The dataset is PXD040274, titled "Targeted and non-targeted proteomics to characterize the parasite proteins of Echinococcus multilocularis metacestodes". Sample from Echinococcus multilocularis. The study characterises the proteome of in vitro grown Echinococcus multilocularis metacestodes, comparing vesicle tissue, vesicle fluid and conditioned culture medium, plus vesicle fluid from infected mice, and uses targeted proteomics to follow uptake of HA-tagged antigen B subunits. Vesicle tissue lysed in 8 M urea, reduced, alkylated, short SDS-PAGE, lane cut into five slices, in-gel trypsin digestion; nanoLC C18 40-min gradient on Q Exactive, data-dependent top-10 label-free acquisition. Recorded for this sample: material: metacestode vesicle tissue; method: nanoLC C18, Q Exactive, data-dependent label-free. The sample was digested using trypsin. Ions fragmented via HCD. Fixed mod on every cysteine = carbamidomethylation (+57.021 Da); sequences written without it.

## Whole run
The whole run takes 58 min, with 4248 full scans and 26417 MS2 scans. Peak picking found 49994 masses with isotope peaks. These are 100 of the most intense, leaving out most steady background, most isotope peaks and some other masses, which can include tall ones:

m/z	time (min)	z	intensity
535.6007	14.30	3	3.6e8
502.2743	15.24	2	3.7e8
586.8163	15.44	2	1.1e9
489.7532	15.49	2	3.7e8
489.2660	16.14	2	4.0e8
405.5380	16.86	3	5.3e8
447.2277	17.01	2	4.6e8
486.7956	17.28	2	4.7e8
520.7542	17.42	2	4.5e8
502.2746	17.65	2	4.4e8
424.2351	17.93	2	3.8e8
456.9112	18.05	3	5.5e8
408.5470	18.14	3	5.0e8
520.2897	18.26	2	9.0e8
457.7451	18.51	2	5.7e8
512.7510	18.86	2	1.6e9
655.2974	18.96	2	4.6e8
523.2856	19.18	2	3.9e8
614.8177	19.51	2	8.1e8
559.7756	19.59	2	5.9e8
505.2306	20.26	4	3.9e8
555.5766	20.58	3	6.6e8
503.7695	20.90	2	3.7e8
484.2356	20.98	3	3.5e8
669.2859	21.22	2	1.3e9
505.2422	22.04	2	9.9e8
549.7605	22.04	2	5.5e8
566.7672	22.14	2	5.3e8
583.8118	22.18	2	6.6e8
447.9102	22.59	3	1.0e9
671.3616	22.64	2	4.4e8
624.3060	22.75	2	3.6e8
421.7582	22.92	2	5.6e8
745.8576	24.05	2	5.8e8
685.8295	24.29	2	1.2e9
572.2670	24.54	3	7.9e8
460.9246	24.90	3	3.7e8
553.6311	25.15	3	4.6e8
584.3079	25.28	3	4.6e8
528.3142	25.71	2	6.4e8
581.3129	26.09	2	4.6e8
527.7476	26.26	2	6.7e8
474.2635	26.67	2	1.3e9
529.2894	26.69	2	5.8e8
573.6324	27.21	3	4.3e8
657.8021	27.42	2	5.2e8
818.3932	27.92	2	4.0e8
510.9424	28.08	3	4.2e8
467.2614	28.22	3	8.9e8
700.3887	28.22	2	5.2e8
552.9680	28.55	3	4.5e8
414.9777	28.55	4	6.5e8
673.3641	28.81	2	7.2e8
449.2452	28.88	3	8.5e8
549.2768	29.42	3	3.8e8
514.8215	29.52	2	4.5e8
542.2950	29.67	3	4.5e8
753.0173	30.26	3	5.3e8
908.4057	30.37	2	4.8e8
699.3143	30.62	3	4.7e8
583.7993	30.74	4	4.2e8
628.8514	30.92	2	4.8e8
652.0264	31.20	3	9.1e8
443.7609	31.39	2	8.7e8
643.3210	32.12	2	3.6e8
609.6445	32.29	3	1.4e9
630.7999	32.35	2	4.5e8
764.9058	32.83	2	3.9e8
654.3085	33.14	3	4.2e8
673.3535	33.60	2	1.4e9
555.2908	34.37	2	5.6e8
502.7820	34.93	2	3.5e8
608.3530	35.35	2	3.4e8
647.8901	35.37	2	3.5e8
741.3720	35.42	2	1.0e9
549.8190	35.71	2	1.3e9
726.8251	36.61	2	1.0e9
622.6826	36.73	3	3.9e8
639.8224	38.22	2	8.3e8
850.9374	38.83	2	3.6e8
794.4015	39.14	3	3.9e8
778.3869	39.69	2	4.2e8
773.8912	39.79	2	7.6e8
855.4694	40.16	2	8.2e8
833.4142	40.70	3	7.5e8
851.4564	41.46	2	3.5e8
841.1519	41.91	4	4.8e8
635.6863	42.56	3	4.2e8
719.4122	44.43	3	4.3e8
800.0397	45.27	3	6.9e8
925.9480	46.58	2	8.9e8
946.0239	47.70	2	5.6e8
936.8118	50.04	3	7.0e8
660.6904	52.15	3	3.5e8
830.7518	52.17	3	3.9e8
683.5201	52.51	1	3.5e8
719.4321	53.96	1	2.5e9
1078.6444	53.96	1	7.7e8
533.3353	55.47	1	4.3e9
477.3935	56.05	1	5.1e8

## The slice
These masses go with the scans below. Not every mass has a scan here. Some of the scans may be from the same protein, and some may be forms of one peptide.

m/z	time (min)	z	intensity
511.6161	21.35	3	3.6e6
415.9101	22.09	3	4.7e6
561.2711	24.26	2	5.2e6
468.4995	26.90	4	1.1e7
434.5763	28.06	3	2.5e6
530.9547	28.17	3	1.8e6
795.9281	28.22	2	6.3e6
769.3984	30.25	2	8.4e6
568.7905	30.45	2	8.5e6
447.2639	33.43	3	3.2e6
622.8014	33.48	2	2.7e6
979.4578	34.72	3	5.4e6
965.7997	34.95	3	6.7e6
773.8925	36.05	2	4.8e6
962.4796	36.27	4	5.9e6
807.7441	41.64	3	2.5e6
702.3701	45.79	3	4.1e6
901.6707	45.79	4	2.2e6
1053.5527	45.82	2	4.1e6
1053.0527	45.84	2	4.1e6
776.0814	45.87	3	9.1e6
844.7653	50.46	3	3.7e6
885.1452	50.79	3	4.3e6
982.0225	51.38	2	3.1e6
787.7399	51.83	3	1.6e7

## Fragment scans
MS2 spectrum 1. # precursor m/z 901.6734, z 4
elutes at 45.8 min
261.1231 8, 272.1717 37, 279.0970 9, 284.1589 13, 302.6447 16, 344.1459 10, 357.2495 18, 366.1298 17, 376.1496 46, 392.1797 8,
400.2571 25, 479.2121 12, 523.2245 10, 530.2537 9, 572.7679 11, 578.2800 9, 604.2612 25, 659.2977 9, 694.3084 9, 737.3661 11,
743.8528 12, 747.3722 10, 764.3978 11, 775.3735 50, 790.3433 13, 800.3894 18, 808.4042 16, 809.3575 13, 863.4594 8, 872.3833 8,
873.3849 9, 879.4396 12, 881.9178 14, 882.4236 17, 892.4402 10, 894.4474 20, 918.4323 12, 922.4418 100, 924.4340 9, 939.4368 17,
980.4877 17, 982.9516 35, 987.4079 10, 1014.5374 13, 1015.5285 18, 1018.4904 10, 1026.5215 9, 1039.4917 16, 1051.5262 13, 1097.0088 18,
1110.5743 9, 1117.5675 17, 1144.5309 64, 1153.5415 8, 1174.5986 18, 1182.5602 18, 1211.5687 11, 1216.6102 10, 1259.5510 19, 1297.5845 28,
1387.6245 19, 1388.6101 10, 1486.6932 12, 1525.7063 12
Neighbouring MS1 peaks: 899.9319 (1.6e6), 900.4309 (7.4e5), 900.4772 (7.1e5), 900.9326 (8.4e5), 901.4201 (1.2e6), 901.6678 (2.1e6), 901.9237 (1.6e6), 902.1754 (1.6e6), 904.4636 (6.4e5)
Marked peaks:
mz,ion
272.1717,y(2)
530.2537,y(4)
659.2977,y(5)
790.3433,y(6)
918.4323,y(7)
1144.5309,y(9)
572.7679,y(9)^2+
1259.5510,y(10)
1387.6245,y(11)
694.3084,y(11)^2+
1486.6932,y(12)
743.8528,y(12)^2+
800.3894,y(13)^2+
881.9178,y(14)^2+
939.4368,y(15)^2+
982.9516,y(16)^2+
1039.4917,y(17)^2+
1097.0088,y(18)^2+
1153.5415,y(19)^2+
775.3735,b(6)
922.4418,b(7)
1182.5602,b(9)
1297.5845,b(10)
1525.7063,b(12)
894.4474,a(7)
261.1231,internal-PY
279.0970,internal-YD
344.1459,internal-DLD
366.1298,internal-SDY
376.1496,internal-PYD
392.1797,internal-YDL
479.2121,internal-LSDY
604.2612,internal-PYDLD
882.4236,y(14)^2+ iso1
Best hit: INDRFEFPYDLDLSDYLVQDPEKMEEEPR selected as M+1 [high, 99%]

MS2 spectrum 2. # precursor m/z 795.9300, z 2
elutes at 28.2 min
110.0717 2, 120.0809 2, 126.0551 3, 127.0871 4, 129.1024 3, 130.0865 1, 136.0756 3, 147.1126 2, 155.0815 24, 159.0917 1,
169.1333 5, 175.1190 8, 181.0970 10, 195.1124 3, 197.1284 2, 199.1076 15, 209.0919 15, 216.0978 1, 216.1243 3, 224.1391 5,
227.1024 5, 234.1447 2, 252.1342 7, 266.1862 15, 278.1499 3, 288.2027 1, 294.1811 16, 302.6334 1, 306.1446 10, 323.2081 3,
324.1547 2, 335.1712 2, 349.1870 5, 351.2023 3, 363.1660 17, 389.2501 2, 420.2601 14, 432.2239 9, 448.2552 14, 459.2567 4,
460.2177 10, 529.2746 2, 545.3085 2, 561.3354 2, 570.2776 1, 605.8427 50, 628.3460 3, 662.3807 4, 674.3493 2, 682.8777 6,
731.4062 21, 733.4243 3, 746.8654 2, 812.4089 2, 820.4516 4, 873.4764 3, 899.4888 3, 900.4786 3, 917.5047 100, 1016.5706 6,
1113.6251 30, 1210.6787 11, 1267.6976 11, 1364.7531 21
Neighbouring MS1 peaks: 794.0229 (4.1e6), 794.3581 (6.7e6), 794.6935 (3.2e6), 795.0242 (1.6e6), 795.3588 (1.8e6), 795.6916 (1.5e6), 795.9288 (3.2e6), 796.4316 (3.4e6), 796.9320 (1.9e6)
Marked peaks:
mz,ion
175.1190,y(1)
288.2027,y(2)
389.2501,y(3)
561.3354,y(5)
662.3807,y(6)
733.4243,y(7)
820.4516,y(8)
917.5047,y(9)
459.2567,y(9)^2+
1016.5706,y(10)
1113.6251,y(11)
1210.6787,y(12)
605.8427,y(12)^2+
1267.6976,y(13)
1364.7531,y(14)
682.8777,y(14)^2+
731.4062,y(15)^2+
227.1024,b(2)
324.1547,b(3)
674.3493,b(7)
899.4888,y(9)-H2O
900.4786,y(9)-NH3
209.0919,b(2)-H2O
306.1446,b(3)-H2O
363.1660,b(4)-H2O
460.2177,b(5)-H2O
199.1076,a(2)
127.0871,internal-PG-CO
155.0815,internal-PG
169.1333,internal-PV-CO
195.1124,internal-PP
197.1284,internal-PV
252.1342,internal-PPG
294.1811,internal-PPV
349.1870,internal-PPGP
351.2023,internal-GPPV
448.2552,internal-PGPPV
545.3085,internal-PPGPPV
Best hit: EPPGPPVPSATTATLR [high, 99%]

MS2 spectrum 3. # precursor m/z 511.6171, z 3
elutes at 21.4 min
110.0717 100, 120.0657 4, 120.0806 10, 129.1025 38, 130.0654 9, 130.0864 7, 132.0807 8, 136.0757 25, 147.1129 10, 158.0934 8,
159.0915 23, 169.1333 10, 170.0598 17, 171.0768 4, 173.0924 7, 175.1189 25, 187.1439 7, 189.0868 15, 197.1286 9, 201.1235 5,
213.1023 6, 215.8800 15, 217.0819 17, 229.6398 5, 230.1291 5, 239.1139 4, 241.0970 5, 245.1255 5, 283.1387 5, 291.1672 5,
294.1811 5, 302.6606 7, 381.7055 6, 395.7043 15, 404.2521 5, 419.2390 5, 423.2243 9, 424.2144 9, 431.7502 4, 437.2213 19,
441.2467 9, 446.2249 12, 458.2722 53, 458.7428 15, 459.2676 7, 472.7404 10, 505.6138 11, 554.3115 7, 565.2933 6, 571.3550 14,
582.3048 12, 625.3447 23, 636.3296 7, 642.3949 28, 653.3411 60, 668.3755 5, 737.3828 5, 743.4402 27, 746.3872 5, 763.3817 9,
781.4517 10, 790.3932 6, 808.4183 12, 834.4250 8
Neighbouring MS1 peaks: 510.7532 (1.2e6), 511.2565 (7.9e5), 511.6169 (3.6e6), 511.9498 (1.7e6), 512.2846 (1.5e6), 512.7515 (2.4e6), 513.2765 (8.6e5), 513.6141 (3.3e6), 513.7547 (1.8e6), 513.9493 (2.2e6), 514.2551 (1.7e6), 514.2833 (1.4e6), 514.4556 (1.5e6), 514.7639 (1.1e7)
Marked peaks:
mz,ion
175.1189,y(1)
458.2722,y(4)
229.6398,y(4)^2+
571.3550,y(5)
642.3949,y(6)
743.4402,y(7)
419.2390,b(3)
582.3048,b(4)
653.3411,b(5)
790.3932,b(6)
395.7043,b(6)^2+
446.2249,b(7)^2+
158.0934,y(1)-NH3
245.1255,y(2)-NH3
441.2467,y(4)-NH3
431.7502,y(8)-H2O^2+
120.0806,b(2)-NH3^2+
283.1387,b(4)-NH3^2+
437.2213,b(7)-H2O^2+
472.7404,b(8)-H2O^2+
554.3115,a(4)
625.3447,a(5)
505.6138,parent-H2O^3+
169.1333,internal-PV-CO
173.0924,internal-TA
197.1286,internal-PV
239.1139,internal-HT
110.0717,imm. H
136.0757,imm. Y
Best hit: RVYYAHTALPVSR [high, 99%]
Apparently also in the isolation window: WAEETLGSK [z=2] - y(1) 147.1129, y(3) 291.1672, y(4) 404.2521, y(7) 763.3817, y(8) 834.4250

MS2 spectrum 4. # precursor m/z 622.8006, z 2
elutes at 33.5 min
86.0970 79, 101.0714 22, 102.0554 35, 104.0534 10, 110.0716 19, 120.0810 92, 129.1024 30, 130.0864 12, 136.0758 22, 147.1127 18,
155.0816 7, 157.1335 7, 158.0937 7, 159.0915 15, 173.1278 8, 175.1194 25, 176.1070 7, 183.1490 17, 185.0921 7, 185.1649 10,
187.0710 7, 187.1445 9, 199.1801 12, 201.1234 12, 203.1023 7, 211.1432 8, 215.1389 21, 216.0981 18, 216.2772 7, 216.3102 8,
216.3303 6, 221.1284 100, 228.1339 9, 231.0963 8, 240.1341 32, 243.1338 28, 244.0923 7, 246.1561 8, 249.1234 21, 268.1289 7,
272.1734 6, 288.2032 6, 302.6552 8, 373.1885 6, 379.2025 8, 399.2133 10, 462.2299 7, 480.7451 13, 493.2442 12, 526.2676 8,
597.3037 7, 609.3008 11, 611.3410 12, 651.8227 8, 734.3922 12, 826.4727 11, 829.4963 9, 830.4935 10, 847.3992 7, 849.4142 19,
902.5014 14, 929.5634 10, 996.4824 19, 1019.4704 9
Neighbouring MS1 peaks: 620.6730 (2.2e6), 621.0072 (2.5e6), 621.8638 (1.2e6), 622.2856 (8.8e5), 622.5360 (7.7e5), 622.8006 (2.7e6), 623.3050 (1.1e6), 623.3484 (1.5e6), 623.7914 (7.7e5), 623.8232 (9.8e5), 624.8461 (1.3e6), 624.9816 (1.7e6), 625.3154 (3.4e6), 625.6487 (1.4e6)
Marked peaks:
mz,ion
147.1127,y(1)
493.2442,y(4)
734.3922,y(6)
849.4142,y(7)
996.4824,y(8)
249.1234,b(2)
129.1024,y(1)-H2O
130.0864,y(1)-NH3
221.1284,a(2)
86.0970,imm. L/I
101.0714,imm. Q
120.0810,imm. F
Best hit: TFFDLQCSVK [high, 99%]

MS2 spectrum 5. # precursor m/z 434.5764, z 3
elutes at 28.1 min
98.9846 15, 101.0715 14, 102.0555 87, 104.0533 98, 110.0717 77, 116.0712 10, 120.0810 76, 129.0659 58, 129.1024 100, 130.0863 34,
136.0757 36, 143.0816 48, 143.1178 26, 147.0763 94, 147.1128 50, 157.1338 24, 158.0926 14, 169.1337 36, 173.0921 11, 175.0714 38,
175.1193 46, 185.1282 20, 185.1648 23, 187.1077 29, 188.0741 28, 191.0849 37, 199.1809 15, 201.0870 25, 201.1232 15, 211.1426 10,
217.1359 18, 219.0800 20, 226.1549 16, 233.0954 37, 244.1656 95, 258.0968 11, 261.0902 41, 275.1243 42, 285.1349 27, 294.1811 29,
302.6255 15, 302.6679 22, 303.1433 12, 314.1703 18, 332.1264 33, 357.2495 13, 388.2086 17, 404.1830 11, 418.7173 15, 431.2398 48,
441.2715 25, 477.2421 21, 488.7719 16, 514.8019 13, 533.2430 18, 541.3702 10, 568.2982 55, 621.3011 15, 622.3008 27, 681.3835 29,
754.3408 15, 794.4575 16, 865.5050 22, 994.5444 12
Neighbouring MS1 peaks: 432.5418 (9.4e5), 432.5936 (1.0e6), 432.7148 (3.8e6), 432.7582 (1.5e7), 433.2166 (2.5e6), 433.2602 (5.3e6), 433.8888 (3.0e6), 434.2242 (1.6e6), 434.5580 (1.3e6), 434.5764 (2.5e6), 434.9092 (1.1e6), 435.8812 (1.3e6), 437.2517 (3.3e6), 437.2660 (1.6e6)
Marked peaks:
mz,ion
147.1128,y(1)
244.1656,y(2)
357.2495,y(3)
541.3702,y(5)
533.2430,b(5)
129.1024,y(1)-H2O
130.0863,y(1)-NH3
226.1549,y(2)-H2O
102.0555,imm. E
104.0533,imm. M
Best hit: MKGTDVEAIIPK [fairly high, 90%]

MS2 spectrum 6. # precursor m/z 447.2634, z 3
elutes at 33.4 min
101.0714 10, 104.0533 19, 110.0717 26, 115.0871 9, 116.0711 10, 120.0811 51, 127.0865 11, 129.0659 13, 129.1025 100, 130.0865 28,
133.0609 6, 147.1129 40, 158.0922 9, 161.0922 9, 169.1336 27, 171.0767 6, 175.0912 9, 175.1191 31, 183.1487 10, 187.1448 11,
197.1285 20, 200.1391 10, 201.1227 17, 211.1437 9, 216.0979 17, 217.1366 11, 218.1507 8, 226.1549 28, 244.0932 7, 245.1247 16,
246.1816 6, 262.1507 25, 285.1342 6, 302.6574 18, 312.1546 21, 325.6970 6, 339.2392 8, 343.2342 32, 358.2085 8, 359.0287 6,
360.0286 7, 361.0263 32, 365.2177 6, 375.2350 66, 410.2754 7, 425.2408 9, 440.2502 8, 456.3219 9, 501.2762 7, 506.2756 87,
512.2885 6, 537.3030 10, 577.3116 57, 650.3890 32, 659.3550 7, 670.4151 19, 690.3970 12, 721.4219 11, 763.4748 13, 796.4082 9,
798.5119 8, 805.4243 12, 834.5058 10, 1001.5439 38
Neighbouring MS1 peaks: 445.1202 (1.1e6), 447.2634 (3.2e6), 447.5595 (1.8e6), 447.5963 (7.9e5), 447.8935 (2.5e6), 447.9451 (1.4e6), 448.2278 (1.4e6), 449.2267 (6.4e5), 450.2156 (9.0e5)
Marked peaks:
mz,ion
175.1191,y(1)
262.1507,y(2)
375.2350,y(3)
506.2756,y(4)
577.3116,y(5)
690.3970,y(6)
805.4243,y(7)
1001.5439,y(9)
501.2762,y(9)^2+
211.1437,b(2)
339.2392,b(3)
650.3890,b(6)
325.6970,b(6)^2+
763.4748,b(7)
834.5058,b(8)
158.0922,y(1)-NH3
245.1247,y(2)-NH3
358.2085,y(3)-NH3
183.1487,a(2)
312.1546,internal-PVD
425.2408,internal-PVDL
440.2502,internal-KPVD
537.3030,internal-PKPVD
104.0533,imm. M
Best hit: LPKPVDLAMLSR [high, 99%]

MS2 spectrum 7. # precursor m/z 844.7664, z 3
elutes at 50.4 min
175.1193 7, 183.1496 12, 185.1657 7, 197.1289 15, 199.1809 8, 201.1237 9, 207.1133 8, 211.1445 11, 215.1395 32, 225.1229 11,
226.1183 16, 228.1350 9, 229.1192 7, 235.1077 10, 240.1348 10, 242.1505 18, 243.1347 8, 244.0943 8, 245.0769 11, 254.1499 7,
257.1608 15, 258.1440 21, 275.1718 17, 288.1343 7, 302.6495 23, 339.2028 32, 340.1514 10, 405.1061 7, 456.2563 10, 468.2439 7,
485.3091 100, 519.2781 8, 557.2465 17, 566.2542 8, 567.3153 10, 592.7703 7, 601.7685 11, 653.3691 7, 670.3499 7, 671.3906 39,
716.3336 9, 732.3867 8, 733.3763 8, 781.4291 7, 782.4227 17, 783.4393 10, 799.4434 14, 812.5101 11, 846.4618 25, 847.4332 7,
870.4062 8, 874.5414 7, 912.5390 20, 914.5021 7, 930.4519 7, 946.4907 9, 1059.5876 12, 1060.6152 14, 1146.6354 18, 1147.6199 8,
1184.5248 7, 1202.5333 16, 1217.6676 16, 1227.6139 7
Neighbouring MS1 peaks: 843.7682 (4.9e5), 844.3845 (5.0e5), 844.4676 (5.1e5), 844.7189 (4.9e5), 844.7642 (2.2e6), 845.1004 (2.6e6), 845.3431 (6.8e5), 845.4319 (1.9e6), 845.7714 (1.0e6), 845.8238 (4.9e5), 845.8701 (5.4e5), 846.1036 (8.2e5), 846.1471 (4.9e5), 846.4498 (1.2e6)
Marked peaks:
mz,ion
275.1718,y(2)
485.3091,y(4)
671.3906,y(5)
799.4434,y(6)
912.5390,y(7)
1059.5876,y(8)
1146.6354,y(9)
1217.6676,y(10)
243.1347,b(2)
566.2542,b(9)^2+
1202.5333,b(10)
601.7685,b(10)^2+
257.1608,y(2)-H2O
258.1440,y(2)-NH3
782.4227,y(6)-NH3
225.1229,b(2)-H2O
340.1514,b(3)-H2O
870.4062,b(7)-H2O
557.2465,b(9)-H2O^2+
1184.5248,b(10)-H2O
592.7703,b(10)-H2O^2+
215.1395,a(2)
183.1496,internal-PL-CO
201.1237,internal-LD-CO
207.1133,internal-SF-CO
211.1445,internal-PL
228.1350,internal-LN
229.1192,internal-LD
235.1077,internal-SF
242.1505,internal-LQ
244.0943,internal-NE
245.0769,internal-DE
339.2028,internal-PLQ
405.1061,internal-DEC
Best hit: ELDECKLNEAIASFLQWPLQK [high, 99%]

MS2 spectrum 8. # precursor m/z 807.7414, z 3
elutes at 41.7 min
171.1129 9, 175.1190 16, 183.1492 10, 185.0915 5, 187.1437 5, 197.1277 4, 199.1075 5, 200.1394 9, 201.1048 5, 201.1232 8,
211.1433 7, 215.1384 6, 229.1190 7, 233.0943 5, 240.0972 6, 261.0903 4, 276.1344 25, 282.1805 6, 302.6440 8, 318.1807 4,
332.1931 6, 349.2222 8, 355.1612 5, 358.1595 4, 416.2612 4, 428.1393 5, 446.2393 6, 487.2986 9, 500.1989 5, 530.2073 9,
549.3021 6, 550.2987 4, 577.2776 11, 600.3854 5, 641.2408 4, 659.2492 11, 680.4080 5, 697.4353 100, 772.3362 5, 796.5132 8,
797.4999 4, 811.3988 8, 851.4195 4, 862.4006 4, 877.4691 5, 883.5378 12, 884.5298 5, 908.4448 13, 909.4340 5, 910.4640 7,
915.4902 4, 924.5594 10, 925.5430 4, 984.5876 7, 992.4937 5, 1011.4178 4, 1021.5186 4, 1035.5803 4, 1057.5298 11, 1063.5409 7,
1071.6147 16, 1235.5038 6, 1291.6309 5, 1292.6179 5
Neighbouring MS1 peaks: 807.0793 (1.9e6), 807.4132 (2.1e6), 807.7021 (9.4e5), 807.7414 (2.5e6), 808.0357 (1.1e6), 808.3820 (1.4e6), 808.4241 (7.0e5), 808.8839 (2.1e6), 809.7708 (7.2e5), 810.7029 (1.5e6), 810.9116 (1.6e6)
Marked peaks:
mz,ion
175.1190,y(1)
416.2612,y(3)
487.2986,y(4)
600.3854,y(5)
697.4353,y(6)
349.2222,y(6)^2+
883.5378,y(8)
984.5876,y(9)
1071.6147,y(10)
171.1129,b(2)
318.1807,b(3)
446.2393,b(4)
577.2776,b(5)
680.4080,y(6)-NH3
183.1492,internal-PL-CO
197.1277,internal-VP
199.1075,internal-PT
201.1232,internal-IS
211.1433,internal-PL
276.1344,internal-FQ
282.1805,internal-PLA
358.1595,internal-DEI
530.2073,internal-PTESD
659.2492,internal-PTESDE
Best hit: AVFQMPTESDEISTSVPLALQR selected as M+2 [fairly high, 90%]

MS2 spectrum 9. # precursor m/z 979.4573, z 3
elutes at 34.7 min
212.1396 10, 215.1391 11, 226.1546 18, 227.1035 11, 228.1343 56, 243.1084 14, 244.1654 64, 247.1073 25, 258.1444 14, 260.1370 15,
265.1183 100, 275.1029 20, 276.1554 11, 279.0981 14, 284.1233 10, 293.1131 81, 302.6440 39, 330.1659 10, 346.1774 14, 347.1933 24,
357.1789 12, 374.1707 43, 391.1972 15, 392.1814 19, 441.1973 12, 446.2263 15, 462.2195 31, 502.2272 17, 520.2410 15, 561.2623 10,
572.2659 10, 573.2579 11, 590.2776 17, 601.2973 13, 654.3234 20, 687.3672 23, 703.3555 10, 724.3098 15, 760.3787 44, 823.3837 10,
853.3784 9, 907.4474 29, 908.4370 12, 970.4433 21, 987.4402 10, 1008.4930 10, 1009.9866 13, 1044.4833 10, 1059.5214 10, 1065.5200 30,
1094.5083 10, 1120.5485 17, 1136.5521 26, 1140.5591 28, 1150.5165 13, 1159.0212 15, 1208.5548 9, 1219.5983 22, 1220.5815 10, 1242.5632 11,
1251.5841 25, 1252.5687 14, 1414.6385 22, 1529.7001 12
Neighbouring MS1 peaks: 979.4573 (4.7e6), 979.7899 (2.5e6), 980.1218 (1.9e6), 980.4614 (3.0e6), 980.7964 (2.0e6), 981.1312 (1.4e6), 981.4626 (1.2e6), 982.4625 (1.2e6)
Marked peaks:
mz,ion
276.1554,y(2)
347.1933,y(3)
462.2195,y(4)
590.2776,y(5)
703.3555,y(6)
760.3787,y(7)
907.4474,y(8)
1008.4930,y(9)
1065.5200,y(10)
1136.5521,y(11)
1251.5841,y(12)
1414.6385,y(13)
987.4402,y(18)^2+
1094.5083,y(20)^2+
1159.0212,y(21)^2+
1208.5548,y(22)^2+
293.1131,b(2)
392.1814,b(3)
520.2410,b(4)
258.1444,y(2)-H2O
330.1659,y(3)-NH3
572.2659,y(5)-H2O
573.2579,y(5)-NH3
1150.5165,y(21)-NH3^2+
275.1029,b(2)-H2O
374.1707,b(3)-H2O
502.2272,b(4)-H2O
601.2973,b(5)-H2O
265.1183,a(2)
215.1391,internal-TL
228.1343,internal-VQ
279.0981,internal-YD
357.1789,internal-QVE
391.1972,internal-YVQ
Best hit: EYVQVETLDSDNKYDAGTFGLQDAEK selected as M+1 [high, 99%]

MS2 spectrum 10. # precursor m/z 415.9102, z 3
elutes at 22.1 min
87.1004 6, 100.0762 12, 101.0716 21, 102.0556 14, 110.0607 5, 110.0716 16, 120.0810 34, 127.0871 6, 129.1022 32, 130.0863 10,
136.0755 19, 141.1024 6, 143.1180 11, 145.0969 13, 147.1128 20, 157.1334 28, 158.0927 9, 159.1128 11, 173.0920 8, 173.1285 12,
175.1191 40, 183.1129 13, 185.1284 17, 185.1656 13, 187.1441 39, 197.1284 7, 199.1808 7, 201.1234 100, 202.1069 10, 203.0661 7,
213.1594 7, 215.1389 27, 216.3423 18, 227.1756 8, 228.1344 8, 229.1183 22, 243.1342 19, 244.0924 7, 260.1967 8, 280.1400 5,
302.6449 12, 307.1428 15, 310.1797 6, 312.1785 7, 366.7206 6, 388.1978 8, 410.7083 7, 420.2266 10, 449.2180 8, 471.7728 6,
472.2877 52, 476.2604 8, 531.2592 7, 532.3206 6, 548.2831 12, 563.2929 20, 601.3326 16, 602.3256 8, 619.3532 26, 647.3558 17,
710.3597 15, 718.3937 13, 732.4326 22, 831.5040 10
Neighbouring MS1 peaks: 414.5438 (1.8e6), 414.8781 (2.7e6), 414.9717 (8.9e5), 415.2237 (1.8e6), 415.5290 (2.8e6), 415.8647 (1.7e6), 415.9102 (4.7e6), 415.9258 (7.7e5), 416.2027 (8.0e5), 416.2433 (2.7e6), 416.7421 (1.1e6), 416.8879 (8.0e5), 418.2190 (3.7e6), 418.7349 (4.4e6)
Marked peaks:
mz,ion
175.1191,y(1)
532.3206,y(4)
619.3532,y(5)
310.1797,y(5)^2+
732.4326,y(6)
366.7206,y(6)^2+
831.5040,y(7)
173.0920,b(2)
158.0927,y(1)-NH3
602.3256,y(5)-NH3
471.7728,y(8)-H2O^2+
145.0969,a(2)
101.0716,imm. Q
102.0556,imm. E
Best hit: ATLEVLSQTKR [high, 99%]

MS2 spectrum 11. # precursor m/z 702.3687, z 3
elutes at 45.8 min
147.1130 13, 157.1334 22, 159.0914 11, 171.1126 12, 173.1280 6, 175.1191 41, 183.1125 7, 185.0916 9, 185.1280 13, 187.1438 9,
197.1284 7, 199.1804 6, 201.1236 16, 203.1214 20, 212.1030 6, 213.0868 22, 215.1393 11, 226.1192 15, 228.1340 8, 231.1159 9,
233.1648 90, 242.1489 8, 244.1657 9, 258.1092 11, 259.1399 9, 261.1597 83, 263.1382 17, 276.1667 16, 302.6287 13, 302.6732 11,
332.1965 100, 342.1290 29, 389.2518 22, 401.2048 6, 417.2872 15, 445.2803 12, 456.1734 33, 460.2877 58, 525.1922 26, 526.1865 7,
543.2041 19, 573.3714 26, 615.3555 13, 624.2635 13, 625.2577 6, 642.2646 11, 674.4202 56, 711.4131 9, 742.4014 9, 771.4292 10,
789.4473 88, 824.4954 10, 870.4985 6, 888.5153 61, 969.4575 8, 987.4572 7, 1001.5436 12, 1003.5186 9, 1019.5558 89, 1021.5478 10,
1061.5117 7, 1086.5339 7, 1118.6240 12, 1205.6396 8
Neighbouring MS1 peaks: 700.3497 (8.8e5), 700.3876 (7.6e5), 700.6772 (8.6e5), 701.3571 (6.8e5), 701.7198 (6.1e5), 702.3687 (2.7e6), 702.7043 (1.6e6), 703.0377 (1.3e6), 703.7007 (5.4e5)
Marked peaks:
mz,ion
175.1191,y(1)
276.1667,y(2)
389.2518,y(3)
460.2877,y(4)
573.3714,y(5)
674.4202,y(6)
789.4473,y(7)
888.5153,y(8)
1019.5558,y(9)
1118.6240,y(10)
261.1597,b(2)
332.1965,b(3)
445.2803,b(4)
259.1399,y(2)-NH3
771.4292,y(7)-H2O
870.4985,y(8)-H2O
1001.5436,y(9)-H2O
233.1648,a(2)
417.2872,a(4)
157.1334,internal-IA-CO
185.0916,internal-PD-CO
185.1280,internal-IA
187.1438,internal-TI-CO
197.1284,internal-TI-H2O
203.1214,internal-VM-CO
213.0868,internal-PD
215.1393,internal-TI
231.1159,internal-VM
342.1290,internal-PDE
401.2048,internal-DTIA
456.1734,internal-PDEN
543.2041,internal-PDENS
Best hit: FIAIPDENSVMVDTIALTR [high, 99%]

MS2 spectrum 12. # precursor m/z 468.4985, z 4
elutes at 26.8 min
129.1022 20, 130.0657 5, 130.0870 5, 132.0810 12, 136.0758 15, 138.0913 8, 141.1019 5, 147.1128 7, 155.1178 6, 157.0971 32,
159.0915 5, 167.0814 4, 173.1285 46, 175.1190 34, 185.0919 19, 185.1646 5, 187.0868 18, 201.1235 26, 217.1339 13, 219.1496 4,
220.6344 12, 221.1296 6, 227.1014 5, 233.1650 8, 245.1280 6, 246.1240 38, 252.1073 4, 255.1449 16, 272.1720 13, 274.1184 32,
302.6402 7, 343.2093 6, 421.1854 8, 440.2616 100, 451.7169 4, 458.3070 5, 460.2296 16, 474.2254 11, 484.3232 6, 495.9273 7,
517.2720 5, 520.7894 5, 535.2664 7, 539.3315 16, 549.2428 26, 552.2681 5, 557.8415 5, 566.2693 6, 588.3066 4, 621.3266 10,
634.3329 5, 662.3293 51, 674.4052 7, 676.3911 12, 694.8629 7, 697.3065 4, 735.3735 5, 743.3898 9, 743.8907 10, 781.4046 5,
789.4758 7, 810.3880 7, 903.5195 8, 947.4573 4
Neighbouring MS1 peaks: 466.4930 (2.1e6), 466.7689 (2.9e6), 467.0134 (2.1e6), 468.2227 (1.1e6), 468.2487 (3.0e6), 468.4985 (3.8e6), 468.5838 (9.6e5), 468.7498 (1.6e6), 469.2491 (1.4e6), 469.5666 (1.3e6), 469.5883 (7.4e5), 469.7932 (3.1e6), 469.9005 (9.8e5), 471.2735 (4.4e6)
Marked peaks:
mz,ion
175.1190,y(1)
272.1720,y(2)
343.2093,y(3)
440.2616,y(4)
220.6344,y(4)^2+
539.3315,y(5)
676.3911,y(6)
789.4758,y(7)
903.5195,y(8)
520.7894,y(9)^2+
621.3266,y(11)^2+
694.8629,y(12)^2+
743.3898,y(13)^2+
495.9273,y(13)^3+
201.1235,b(2)
255.1449,y(2)-NH3
173.1285,a(2)
157.0971,internal-PS-CO
167.0814,internal-PS-H2O
185.0919,internal-PS
217.1339,internal-PF-CO
245.1280,internal-PF
252.1073,internal-NH
697.3065,internal-PFSNHN
743.8907,y(13)^2+ iso1
Best hit: VTPSPFSNHNLHVPAPR selected as M+1 [high, 99%]

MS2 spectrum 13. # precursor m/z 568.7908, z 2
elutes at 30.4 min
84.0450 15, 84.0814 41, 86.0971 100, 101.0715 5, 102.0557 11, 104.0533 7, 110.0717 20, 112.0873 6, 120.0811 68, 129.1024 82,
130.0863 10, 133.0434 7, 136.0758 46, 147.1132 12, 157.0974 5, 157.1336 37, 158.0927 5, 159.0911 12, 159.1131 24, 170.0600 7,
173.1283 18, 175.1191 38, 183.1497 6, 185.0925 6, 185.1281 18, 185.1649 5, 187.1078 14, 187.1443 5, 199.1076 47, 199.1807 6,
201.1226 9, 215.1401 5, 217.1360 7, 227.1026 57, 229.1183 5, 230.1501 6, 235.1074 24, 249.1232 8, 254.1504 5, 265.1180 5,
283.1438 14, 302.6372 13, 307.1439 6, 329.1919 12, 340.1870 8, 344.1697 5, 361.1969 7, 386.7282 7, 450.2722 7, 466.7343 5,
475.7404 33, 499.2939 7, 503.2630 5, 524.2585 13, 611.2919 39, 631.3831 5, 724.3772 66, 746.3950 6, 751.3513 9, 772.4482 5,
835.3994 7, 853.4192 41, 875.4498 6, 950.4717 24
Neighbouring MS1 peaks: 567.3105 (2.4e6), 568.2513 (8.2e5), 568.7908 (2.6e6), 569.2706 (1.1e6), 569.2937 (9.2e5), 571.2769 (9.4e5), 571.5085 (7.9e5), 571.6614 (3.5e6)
Marked peaks:
mz,ion
175.1191,y(1)
361.1969,y(2)
524.2585,y(3)
611.2919,y(4)
724.3772,y(5)
853.4192,y(6)
950.4717,y(7)
475.7404,y(7)^2+
187.1078,b(2)
158.0927,y(1)-NH3
344.1697,y(2)-NH3
835.3994,y(6)-H2O
466.7343,y(7)-H2O^2+
159.1131,a(2)
157.0974,internal-SP-CO
173.1283,internal-LS-CO
185.0925,internal-SP
199.1076,internal-PE-CO
201.1226,internal-LS
227.1026,internal-PE
340.1870,internal-PEL
84.0450,imm. E-H2O
86.0971,imm. L/I
102.0557,imm. E
112.0873,imm. R-NH3
136.0758,imm. Y
159.0911,imm. W
Best hit: VSPELSYWR [high, 99%]

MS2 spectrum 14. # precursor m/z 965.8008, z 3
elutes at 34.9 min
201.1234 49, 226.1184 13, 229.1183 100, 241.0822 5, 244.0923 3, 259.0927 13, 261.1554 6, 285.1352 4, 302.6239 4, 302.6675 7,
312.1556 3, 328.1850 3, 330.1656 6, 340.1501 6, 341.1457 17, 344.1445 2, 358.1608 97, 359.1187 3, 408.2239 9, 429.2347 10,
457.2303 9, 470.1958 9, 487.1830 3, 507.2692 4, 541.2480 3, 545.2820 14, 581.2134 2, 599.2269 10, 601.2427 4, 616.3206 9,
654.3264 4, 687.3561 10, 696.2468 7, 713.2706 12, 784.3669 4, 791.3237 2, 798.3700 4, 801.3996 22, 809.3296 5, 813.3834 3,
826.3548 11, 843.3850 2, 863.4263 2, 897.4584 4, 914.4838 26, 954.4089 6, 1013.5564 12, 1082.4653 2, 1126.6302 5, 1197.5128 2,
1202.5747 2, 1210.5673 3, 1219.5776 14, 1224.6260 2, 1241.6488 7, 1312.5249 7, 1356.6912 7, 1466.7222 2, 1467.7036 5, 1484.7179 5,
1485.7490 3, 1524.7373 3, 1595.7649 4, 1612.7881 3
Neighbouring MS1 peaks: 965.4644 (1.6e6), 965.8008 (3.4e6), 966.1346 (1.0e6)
Marked peaks:
mz,ion
261.1554,y(2)
408.2239,y(3)
545.2820,y(4)
616.3206,y(5)
687.3561,y(6)
801.3996,y(7)
914.4838,y(8)
1013.5564,y(9)
1126.6302,y(10)
1356.6912,y(12)
1219.5776,y(21)^2+
229.1183,b(2)
358.1608,b(3)
457.2303,b(4)
784.3669,y(7)-NH3
897.4584,y(8)-NH3
1224.6260,y(11)-NH3
1210.5673,y(21)-H2O^2+
340.1501,b(3)-H2O
201.1234,a(2)
330.1656,a(3)
429.2347,a(4)
226.1184,internal-PQ
241.0822,internal-EE-H2O
244.0923,internal-QD
259.0927,internal-EE
285.1352,internal-HF
328.1850,internal-DLV
341.1457,internal-PQD
344.1445,internal-DDL
359.1187,internal-QDD
599.2269,internal-PQDEE
713.2706,internal-PQDEEN
Best hit: VEEVPQDEENLQQDDLVINAAHFNK selected as M+1 [high, 99%]

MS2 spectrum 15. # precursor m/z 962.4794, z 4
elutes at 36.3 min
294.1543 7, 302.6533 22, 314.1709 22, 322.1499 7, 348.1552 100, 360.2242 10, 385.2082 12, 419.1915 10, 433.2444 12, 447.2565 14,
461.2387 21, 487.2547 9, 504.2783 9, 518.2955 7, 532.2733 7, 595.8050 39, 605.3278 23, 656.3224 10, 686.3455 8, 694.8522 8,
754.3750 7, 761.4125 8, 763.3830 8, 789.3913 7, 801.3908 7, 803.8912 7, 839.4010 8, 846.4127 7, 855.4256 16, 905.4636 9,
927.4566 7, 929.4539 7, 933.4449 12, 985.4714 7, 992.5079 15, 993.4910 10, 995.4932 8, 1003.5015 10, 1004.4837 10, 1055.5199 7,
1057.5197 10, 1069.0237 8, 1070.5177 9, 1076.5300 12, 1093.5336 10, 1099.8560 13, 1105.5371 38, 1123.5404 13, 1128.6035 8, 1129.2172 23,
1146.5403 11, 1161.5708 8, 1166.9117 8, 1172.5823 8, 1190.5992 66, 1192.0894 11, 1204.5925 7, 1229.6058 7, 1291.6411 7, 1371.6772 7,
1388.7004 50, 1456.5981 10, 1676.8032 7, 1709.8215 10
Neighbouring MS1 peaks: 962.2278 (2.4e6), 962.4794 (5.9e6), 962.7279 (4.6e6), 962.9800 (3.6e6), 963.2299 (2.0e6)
Marked peaks:
mz,ion
360.2242,y(3)
447.2565,y(4)
518.2955,y(5)
605.3278,y(6)
761.4125,y(8)
905.4636,y(10)
992.5079,y(11)
1093.5336,y(12)
1190.5992,y(13)
595.8050,y(13)^2+
1291.6411,y(14)
1388.7004,y(15)
694.8522,y(15)^2+
763.3830,y(16)^2+
1709.8215,y(18)
855.4256,y(18)^2+
1057.5197,y(30)^3+
1076.5300,y(31)^3+
1105.5371,y(32)^3+
1129.2172,y(33)^3+
1166.9117,y(34)^3+
348.1552,b(3)
461.2387,b(4)
532.2733,b(5)
839.4010,b(8)
801.3908,b(15)^2+
995.4932,b(18)^2+
1069.0237,b(19)^2+
1229.6058,b(22)^2+
1172.5823,y(13)-H2O
1371.6772,y(15)-NH3
686.3455,y(15)-NH3^2+
754.3750,y(16)-H2O^2+
846.4127,y(18)-H2O^2+
993.4910,y(20)-H2O^2+
433.2444,a(4)
504.2783,a(5)
314.1709,internal-AEL
322.1499,internal-PSH
385.2082,internal-AELA
Best hit: FAELASGYLSGRPDHLQFFPSHPTPTSGSGVSASVNK selected as M+1 [high, 99%]

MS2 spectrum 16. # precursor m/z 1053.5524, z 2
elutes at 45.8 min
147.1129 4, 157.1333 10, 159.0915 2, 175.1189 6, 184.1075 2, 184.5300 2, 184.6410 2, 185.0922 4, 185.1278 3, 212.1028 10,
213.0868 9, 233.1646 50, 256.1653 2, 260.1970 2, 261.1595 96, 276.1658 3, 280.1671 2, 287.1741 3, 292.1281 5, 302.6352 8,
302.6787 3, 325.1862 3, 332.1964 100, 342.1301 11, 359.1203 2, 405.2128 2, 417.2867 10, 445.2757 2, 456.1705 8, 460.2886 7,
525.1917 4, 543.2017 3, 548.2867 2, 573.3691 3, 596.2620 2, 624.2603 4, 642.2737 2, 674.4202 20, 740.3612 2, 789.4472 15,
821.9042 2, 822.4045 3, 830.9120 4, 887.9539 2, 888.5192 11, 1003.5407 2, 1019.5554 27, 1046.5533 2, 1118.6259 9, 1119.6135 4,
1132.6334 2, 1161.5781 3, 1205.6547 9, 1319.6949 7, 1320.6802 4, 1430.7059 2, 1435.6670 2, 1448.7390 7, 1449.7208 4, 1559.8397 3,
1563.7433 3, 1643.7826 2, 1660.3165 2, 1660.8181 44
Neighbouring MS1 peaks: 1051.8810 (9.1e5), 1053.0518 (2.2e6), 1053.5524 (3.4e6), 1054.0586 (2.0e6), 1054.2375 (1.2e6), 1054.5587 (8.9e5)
Marked peaks:
mz,ion
175.1189,y(1)
276.1658,y(2)
460.2886,y(4)
573.3691,y(5)
674.4202,y(6)
789.4472,y(7)
888.5192,y(8)
1019.5554,y(9)
1118.6259,y(10)
1205.6547,y(11)
1319.6949,y(12)
1448.7390,y(13)
1660.8181,y(15)
830.9120,y(15)^2+
261.1595,b(2)
332.1964,b(3)
445.2757,b(4)
1643.7826,y(15)-NH3
821.9042,y(15)-H2O^2+
822.4045,y(15)-NH3^2+
233.1646,a(2)
417.2867,a(4)
157.1333,internal-IA-CO
185.0922,internal-PD-CO
185.1278,internal-IA
213.0868,internal-PD
342.1301,internal-PDE
359.1203,internal-DEN
456.1705,internal-PDEN
543.2017,internal-PDENS
642.2737,internal-PDENSV
Best hit: FIAIPDENSVMVDTIALTR selected as M+1 [high, 99%]

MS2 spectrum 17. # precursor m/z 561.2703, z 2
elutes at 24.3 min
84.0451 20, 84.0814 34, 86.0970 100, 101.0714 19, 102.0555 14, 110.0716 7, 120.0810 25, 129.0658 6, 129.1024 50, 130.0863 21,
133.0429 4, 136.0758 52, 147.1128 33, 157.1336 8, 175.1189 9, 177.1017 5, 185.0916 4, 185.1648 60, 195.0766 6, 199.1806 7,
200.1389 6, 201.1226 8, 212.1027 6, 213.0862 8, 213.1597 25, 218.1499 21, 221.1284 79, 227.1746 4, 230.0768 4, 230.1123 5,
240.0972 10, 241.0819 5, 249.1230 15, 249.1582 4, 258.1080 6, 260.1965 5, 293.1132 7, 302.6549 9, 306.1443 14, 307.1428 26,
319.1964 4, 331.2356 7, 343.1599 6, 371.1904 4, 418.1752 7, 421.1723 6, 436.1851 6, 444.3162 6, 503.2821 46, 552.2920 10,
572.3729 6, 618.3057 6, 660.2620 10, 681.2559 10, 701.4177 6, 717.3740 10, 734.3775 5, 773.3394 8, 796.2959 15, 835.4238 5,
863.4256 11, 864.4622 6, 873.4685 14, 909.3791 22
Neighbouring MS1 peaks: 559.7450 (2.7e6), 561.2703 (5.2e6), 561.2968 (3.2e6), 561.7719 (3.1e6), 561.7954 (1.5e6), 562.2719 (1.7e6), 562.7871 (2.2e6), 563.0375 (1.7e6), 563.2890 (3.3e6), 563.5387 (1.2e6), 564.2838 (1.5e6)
Marked peaks:
mz,ion
147.1128,y(1)
307.1428,y(2)
436.1851,y(3)
796.2959,y(6)
909.3791,y(7)
213.1597,b(2)
129.1024,y(1)-H2O
130.0863,y(1)-NH3
418.1752,y(3)-H2O
185.1648,a(2)
343.1599,internal-LDN
84.0451,imm. E-H2O
84.0814,imm. K-NH3
86.0970,imm. L/I
102.0555,imm. E
133.0429,imm. C(cam)
Best hit: VLLDNMECK [high, 99%]
Apparently also in the isolation window: TFGVVDPSTAK [z=2] - y(2) 218.1499, b(2) 249.1230, b(3) 306.1443, y(3) 319.1964, y(5) 503.2821, y(6) 618.3057, y(7) 717.3740, y(9) 873.4685

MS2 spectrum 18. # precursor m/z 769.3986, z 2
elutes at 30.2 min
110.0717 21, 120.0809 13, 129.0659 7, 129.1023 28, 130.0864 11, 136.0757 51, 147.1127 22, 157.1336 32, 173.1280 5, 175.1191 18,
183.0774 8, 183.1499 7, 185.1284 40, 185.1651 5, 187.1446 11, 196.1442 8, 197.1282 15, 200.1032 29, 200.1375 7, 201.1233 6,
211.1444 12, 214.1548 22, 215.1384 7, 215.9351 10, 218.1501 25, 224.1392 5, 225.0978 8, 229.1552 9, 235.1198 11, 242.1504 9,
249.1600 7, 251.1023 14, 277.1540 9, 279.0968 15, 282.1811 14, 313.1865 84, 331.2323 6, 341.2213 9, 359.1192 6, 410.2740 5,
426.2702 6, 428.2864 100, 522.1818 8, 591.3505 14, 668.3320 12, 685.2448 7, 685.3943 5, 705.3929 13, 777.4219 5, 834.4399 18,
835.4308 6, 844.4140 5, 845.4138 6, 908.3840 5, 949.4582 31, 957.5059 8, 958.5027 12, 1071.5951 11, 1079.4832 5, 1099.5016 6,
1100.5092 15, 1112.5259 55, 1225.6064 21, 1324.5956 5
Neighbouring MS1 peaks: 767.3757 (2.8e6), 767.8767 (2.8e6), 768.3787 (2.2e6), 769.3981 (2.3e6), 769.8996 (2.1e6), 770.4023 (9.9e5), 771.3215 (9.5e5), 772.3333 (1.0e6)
Marked peaks:
mz,ion
147.1127,y(1)
218.1501,y(2)
331.2323,y(3)
428.2864,y(4)
591.3505,y(5)
705.3929,y(6)
834.4399,y(7)
949.4582,y(8)
1112.5259,y(9)
1225.6064,y(10)
185.1284,b(2)
313.1865,b(3)
426.2702,b(4)
129.1023,y(1)-H2O
130.0864,y(1)-NH3
200.1375,y(2)-H2O
201.1233,y(2)-NH3
410.2740,y(4)-H2O
668.3320,y(11)-H2O^2+
157.1336,a(2)
183.1499,internal-PL-CO
200.1032,internal-AQ
211.1444,internal-PL
214.1548,internal-QI-CO
242.1504,internal-QI
249.1600,internal-IY-CO
251.1023,internal-YD-CO
277.1540,internal-IY
279.0968,internal-YD
282.1811,internal-PLA
359.1192,internal-DEN
522.1818,internal-YDEN
136.0757,imm. Y
Best hit: IAQIYDENYPLAK [high, 99%]

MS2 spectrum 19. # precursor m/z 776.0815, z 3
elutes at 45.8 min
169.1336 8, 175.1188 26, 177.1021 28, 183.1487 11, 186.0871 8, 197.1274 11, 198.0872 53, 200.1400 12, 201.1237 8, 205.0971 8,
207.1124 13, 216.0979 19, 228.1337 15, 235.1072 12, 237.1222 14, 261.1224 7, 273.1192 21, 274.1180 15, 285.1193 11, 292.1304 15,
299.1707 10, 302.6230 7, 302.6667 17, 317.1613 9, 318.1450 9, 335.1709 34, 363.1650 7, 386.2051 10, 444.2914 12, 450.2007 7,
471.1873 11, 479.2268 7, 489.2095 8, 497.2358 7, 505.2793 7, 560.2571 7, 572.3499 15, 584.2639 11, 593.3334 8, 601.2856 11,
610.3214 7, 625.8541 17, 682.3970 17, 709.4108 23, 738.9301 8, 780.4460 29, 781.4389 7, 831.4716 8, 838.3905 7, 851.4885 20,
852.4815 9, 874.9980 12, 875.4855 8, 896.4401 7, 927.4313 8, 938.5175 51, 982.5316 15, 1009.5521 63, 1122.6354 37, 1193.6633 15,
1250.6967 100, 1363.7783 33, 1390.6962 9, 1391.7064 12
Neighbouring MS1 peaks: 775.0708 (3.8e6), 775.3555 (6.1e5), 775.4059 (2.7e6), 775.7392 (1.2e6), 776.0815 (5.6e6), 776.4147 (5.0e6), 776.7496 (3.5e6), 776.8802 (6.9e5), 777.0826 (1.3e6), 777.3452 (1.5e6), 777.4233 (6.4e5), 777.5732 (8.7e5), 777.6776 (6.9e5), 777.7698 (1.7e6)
Marked peaks:
mz,ion
175.1188,y(1)
444.2914,y(4)
572.3499,y(5)
709.4108,y(6)
780.4460,y(7)
851.4885,y(8)
938.5175,y(9)
1009.5521,y(10)
505.2793,y(10)^2+
1122.6354,y(11)
1193.6633,y(12)
1250.6967,y(13)
625.8541,y(13)^2+
1363.7783,y(14)
682.3970,y(14)^2+
738.9301,y(15)^2+
831.4716,y(17)^2+
874.9980,y(18)^2+
982.5316,y(21)^2+
216.0979,b(3)
363.1650,b(4)
450.2007,b(5)
198.0872,b(3)-H2O
489.2095,b(6)-H2O
335.1709,a(4)
177.1021,internal-GF-CO
186.0871,internal-AN
200.1400,internal-NL-CO
205.0971,internal-GF
207.1124,internal-FS-CO
228.1337,internal-NL
235.1072,internal-FS
273.1192,internal-SAN
274.1180,internal-SGF-H2O
292.1304,internal-SGF
299.1707,internal-ANL
386.2051,internal-SANL
Best hit: ASGFSGASANLIGALASAAHQGLVR [high, 99%]

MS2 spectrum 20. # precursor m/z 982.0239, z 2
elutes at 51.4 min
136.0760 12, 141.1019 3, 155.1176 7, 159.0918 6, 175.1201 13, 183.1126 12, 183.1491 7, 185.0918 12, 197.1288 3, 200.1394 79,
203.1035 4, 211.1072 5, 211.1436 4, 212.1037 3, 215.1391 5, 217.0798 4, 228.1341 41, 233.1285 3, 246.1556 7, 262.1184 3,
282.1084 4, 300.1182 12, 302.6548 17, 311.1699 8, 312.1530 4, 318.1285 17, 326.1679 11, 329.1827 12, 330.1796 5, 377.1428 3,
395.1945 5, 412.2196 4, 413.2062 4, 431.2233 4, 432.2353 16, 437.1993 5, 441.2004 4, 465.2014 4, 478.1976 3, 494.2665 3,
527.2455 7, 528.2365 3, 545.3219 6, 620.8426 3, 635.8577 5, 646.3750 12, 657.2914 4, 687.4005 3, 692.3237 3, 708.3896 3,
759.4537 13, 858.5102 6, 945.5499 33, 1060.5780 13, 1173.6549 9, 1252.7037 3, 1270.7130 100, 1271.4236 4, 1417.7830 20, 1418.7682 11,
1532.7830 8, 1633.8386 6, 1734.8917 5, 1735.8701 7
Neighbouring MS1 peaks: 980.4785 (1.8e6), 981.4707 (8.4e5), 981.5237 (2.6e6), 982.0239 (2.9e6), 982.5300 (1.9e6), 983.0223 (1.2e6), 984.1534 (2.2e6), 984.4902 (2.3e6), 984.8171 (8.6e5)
Marked peaks:
mz,ion
175.1201,y(1)
246.1556,y(2)
432.2353,y(3)
545.3219,y(4)
646.3750,y(5)
759.4537,y(6)
858.5102,y(7)
945.5499,y(8)
1060.5780,y(9)
1173.6549,y(10)
1270.7130,y(11)
635.8577,y(11)^2+
1417.7830,y(12)
1532.7830,y(13)
1633.8386,y(14)
1734.8917,y(15)
228.1341,b(2)
329.1827,b(3)
692.3237,b(6)
1252.7037,y(11)-H2O
211.1072,b(2)-NH3
311.1699,b(3)-H2O
312.1530,b(3)-NH3
412.2196,b(4)-H2O
413.2062,b(4)-NH3
527.2455,b(5)-H2O
528.2365,b(5)-NH3
200.1394,a(2)
183.1491,internal-PL-CO
185.0918,internal-TT-H2O
197.1288,internal-IT-H2O
203.1035,internal-TT
211.1436,internal-PL
215.1391,internal-IT
217.0798,internal-TD
300.1182,internal-TTD-H2O
318.1285,internal-TTD
326.1679,internal-PLD
159.0918,imm. W
Best hit: NITTDFPLDSVLTLWAR selected as M+1 [high, 99%]

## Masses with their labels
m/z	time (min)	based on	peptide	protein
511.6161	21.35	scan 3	RVYYAHTALPVSR	Ubiquitin carboxyl-terminal hydrolase 7 (A0A068YCW6)
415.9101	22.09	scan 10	ATLEVLSQTKR	Ubiquitin carboxyl-terminal hydrolase 7 (A0A068YCW6)
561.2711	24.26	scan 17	VLLDNMECK	Ubiquitin carboxyl-terminal hydrolase 7 (A0A068YCW6)
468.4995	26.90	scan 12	VTPSPFSNHNLHVPAPR selected as M+1	Ubiquitin carboxyl-terminal hydrolase 7 (A0A068YCW6)
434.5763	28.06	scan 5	MKGTDVEAIIPK	Ubiquitin carboxyl-terminal hydrolase 7 (A0A068YCW6)
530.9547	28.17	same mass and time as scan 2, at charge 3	EPPGPPVPSATTATLR	Ubiquitin carboxyl-terminal hydrolase 7 (A0A068YCW6)
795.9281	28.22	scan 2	EPPGPPVPSATTATLR	Ubiquitin carboxyl-terminal hydrolase 7 (A0A068YCW6)
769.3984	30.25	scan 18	IAQIYDENYPLAK	Ubiquitin carboxyl-terminal hydrolase 7 (A0A068YCW6)
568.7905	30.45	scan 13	VSPELSYWR	Ubiquitin carboxyl-terminal hydrolase 7 (A0A068YCW6)
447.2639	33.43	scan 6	LPKPVDLAMLSR	Ubiquitin carboxyl-terminal hydrolase 7 (A0A068YCW6)
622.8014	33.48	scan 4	TFFDLQCSVK	Ubiquitin carboxyl-terminal hydrolase 7 (A0A068YCW6)
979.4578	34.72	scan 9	EYVQVETLDSDNKYDAGTFGLQDAEK selected as M+1	Ubiquitin carboxyl-terminal hydrolase 7 (A0A068YCW6)
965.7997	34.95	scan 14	VEEVPQDEENLQQDDLVINAAHFNK selected as M+1	Ubiquitin carboxyl-terminal hydrolase 7 (A0A068YCW6)
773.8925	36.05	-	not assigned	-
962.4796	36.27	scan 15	FAELASGYLSGRPDHLQFFPSHPTPTSGSGVSASVNK selected as M+1	Ubiquitin carboxyl-terminal hydrolase 7 (A0A068YCW6)
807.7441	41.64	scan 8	AVFQMPTESDEISTSVPLALQR selected as M+2	Ubiquitin carboxyl-terminal hydrolase 7 (A0A068YCW6)
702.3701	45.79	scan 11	FIAIPDENSVMVDTIALTR	Ubiquitin carboxyl-terminal hydrolase 7 (A0A068YCW6)
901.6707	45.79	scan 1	INDRFEFPYDLDLSDYLVQDPEKMEEEPR selected as M+1	Ubiquitin carboxyl-terminal hydrolase 7 (A0A068YCW6)
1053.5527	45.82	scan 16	FIAIPDENSVMVDTIALTR selected as M+1	Ubiquitin carboxyl-terminal hydrolase 7 (A0A068YCW6)
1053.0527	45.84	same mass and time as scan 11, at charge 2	FIAIPDENSVMVDTIALTR	Ubiquitin carboxyl-terminal hydrolase 7 (A0A068YCW6)
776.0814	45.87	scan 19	ASGFSGASANLIGALASAAHQGLVR	Ubiquitin carboxyl-terminal hydrolase 7 (A0A068YCW6)
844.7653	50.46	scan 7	ELDECKLNEAIASFLQWPLQK	Ubiquitin carboxyl-terminal hydrolase 7 (A0A068YCW6)
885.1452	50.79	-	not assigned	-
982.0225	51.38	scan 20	NITTDFPLDSVLTLWAR selected as M+1	Ubiquitin carboxyl-terminal hydrolase 7 (A0A068YCW6)
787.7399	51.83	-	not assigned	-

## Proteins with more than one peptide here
- Scans 1, 2, 3, 4, 5, 6, 7, 8, 9, 10, 11, 12, 13, 14, 15, 16, 17, 18, 19 and 20: 19 peptides of Ubiquitin carboxyl-terminal hydrolase 7 (EmuJ_000875300, A0A068YCW6). These scans cover residues 141-151, 245-276, 306-326, 370-395, 425-453, 608-628, 648-664, 737-748, 861-906, 953-993, 1034-1063, 1124-1136, 1158-1182 and 1234-1252 of its 1285 residues.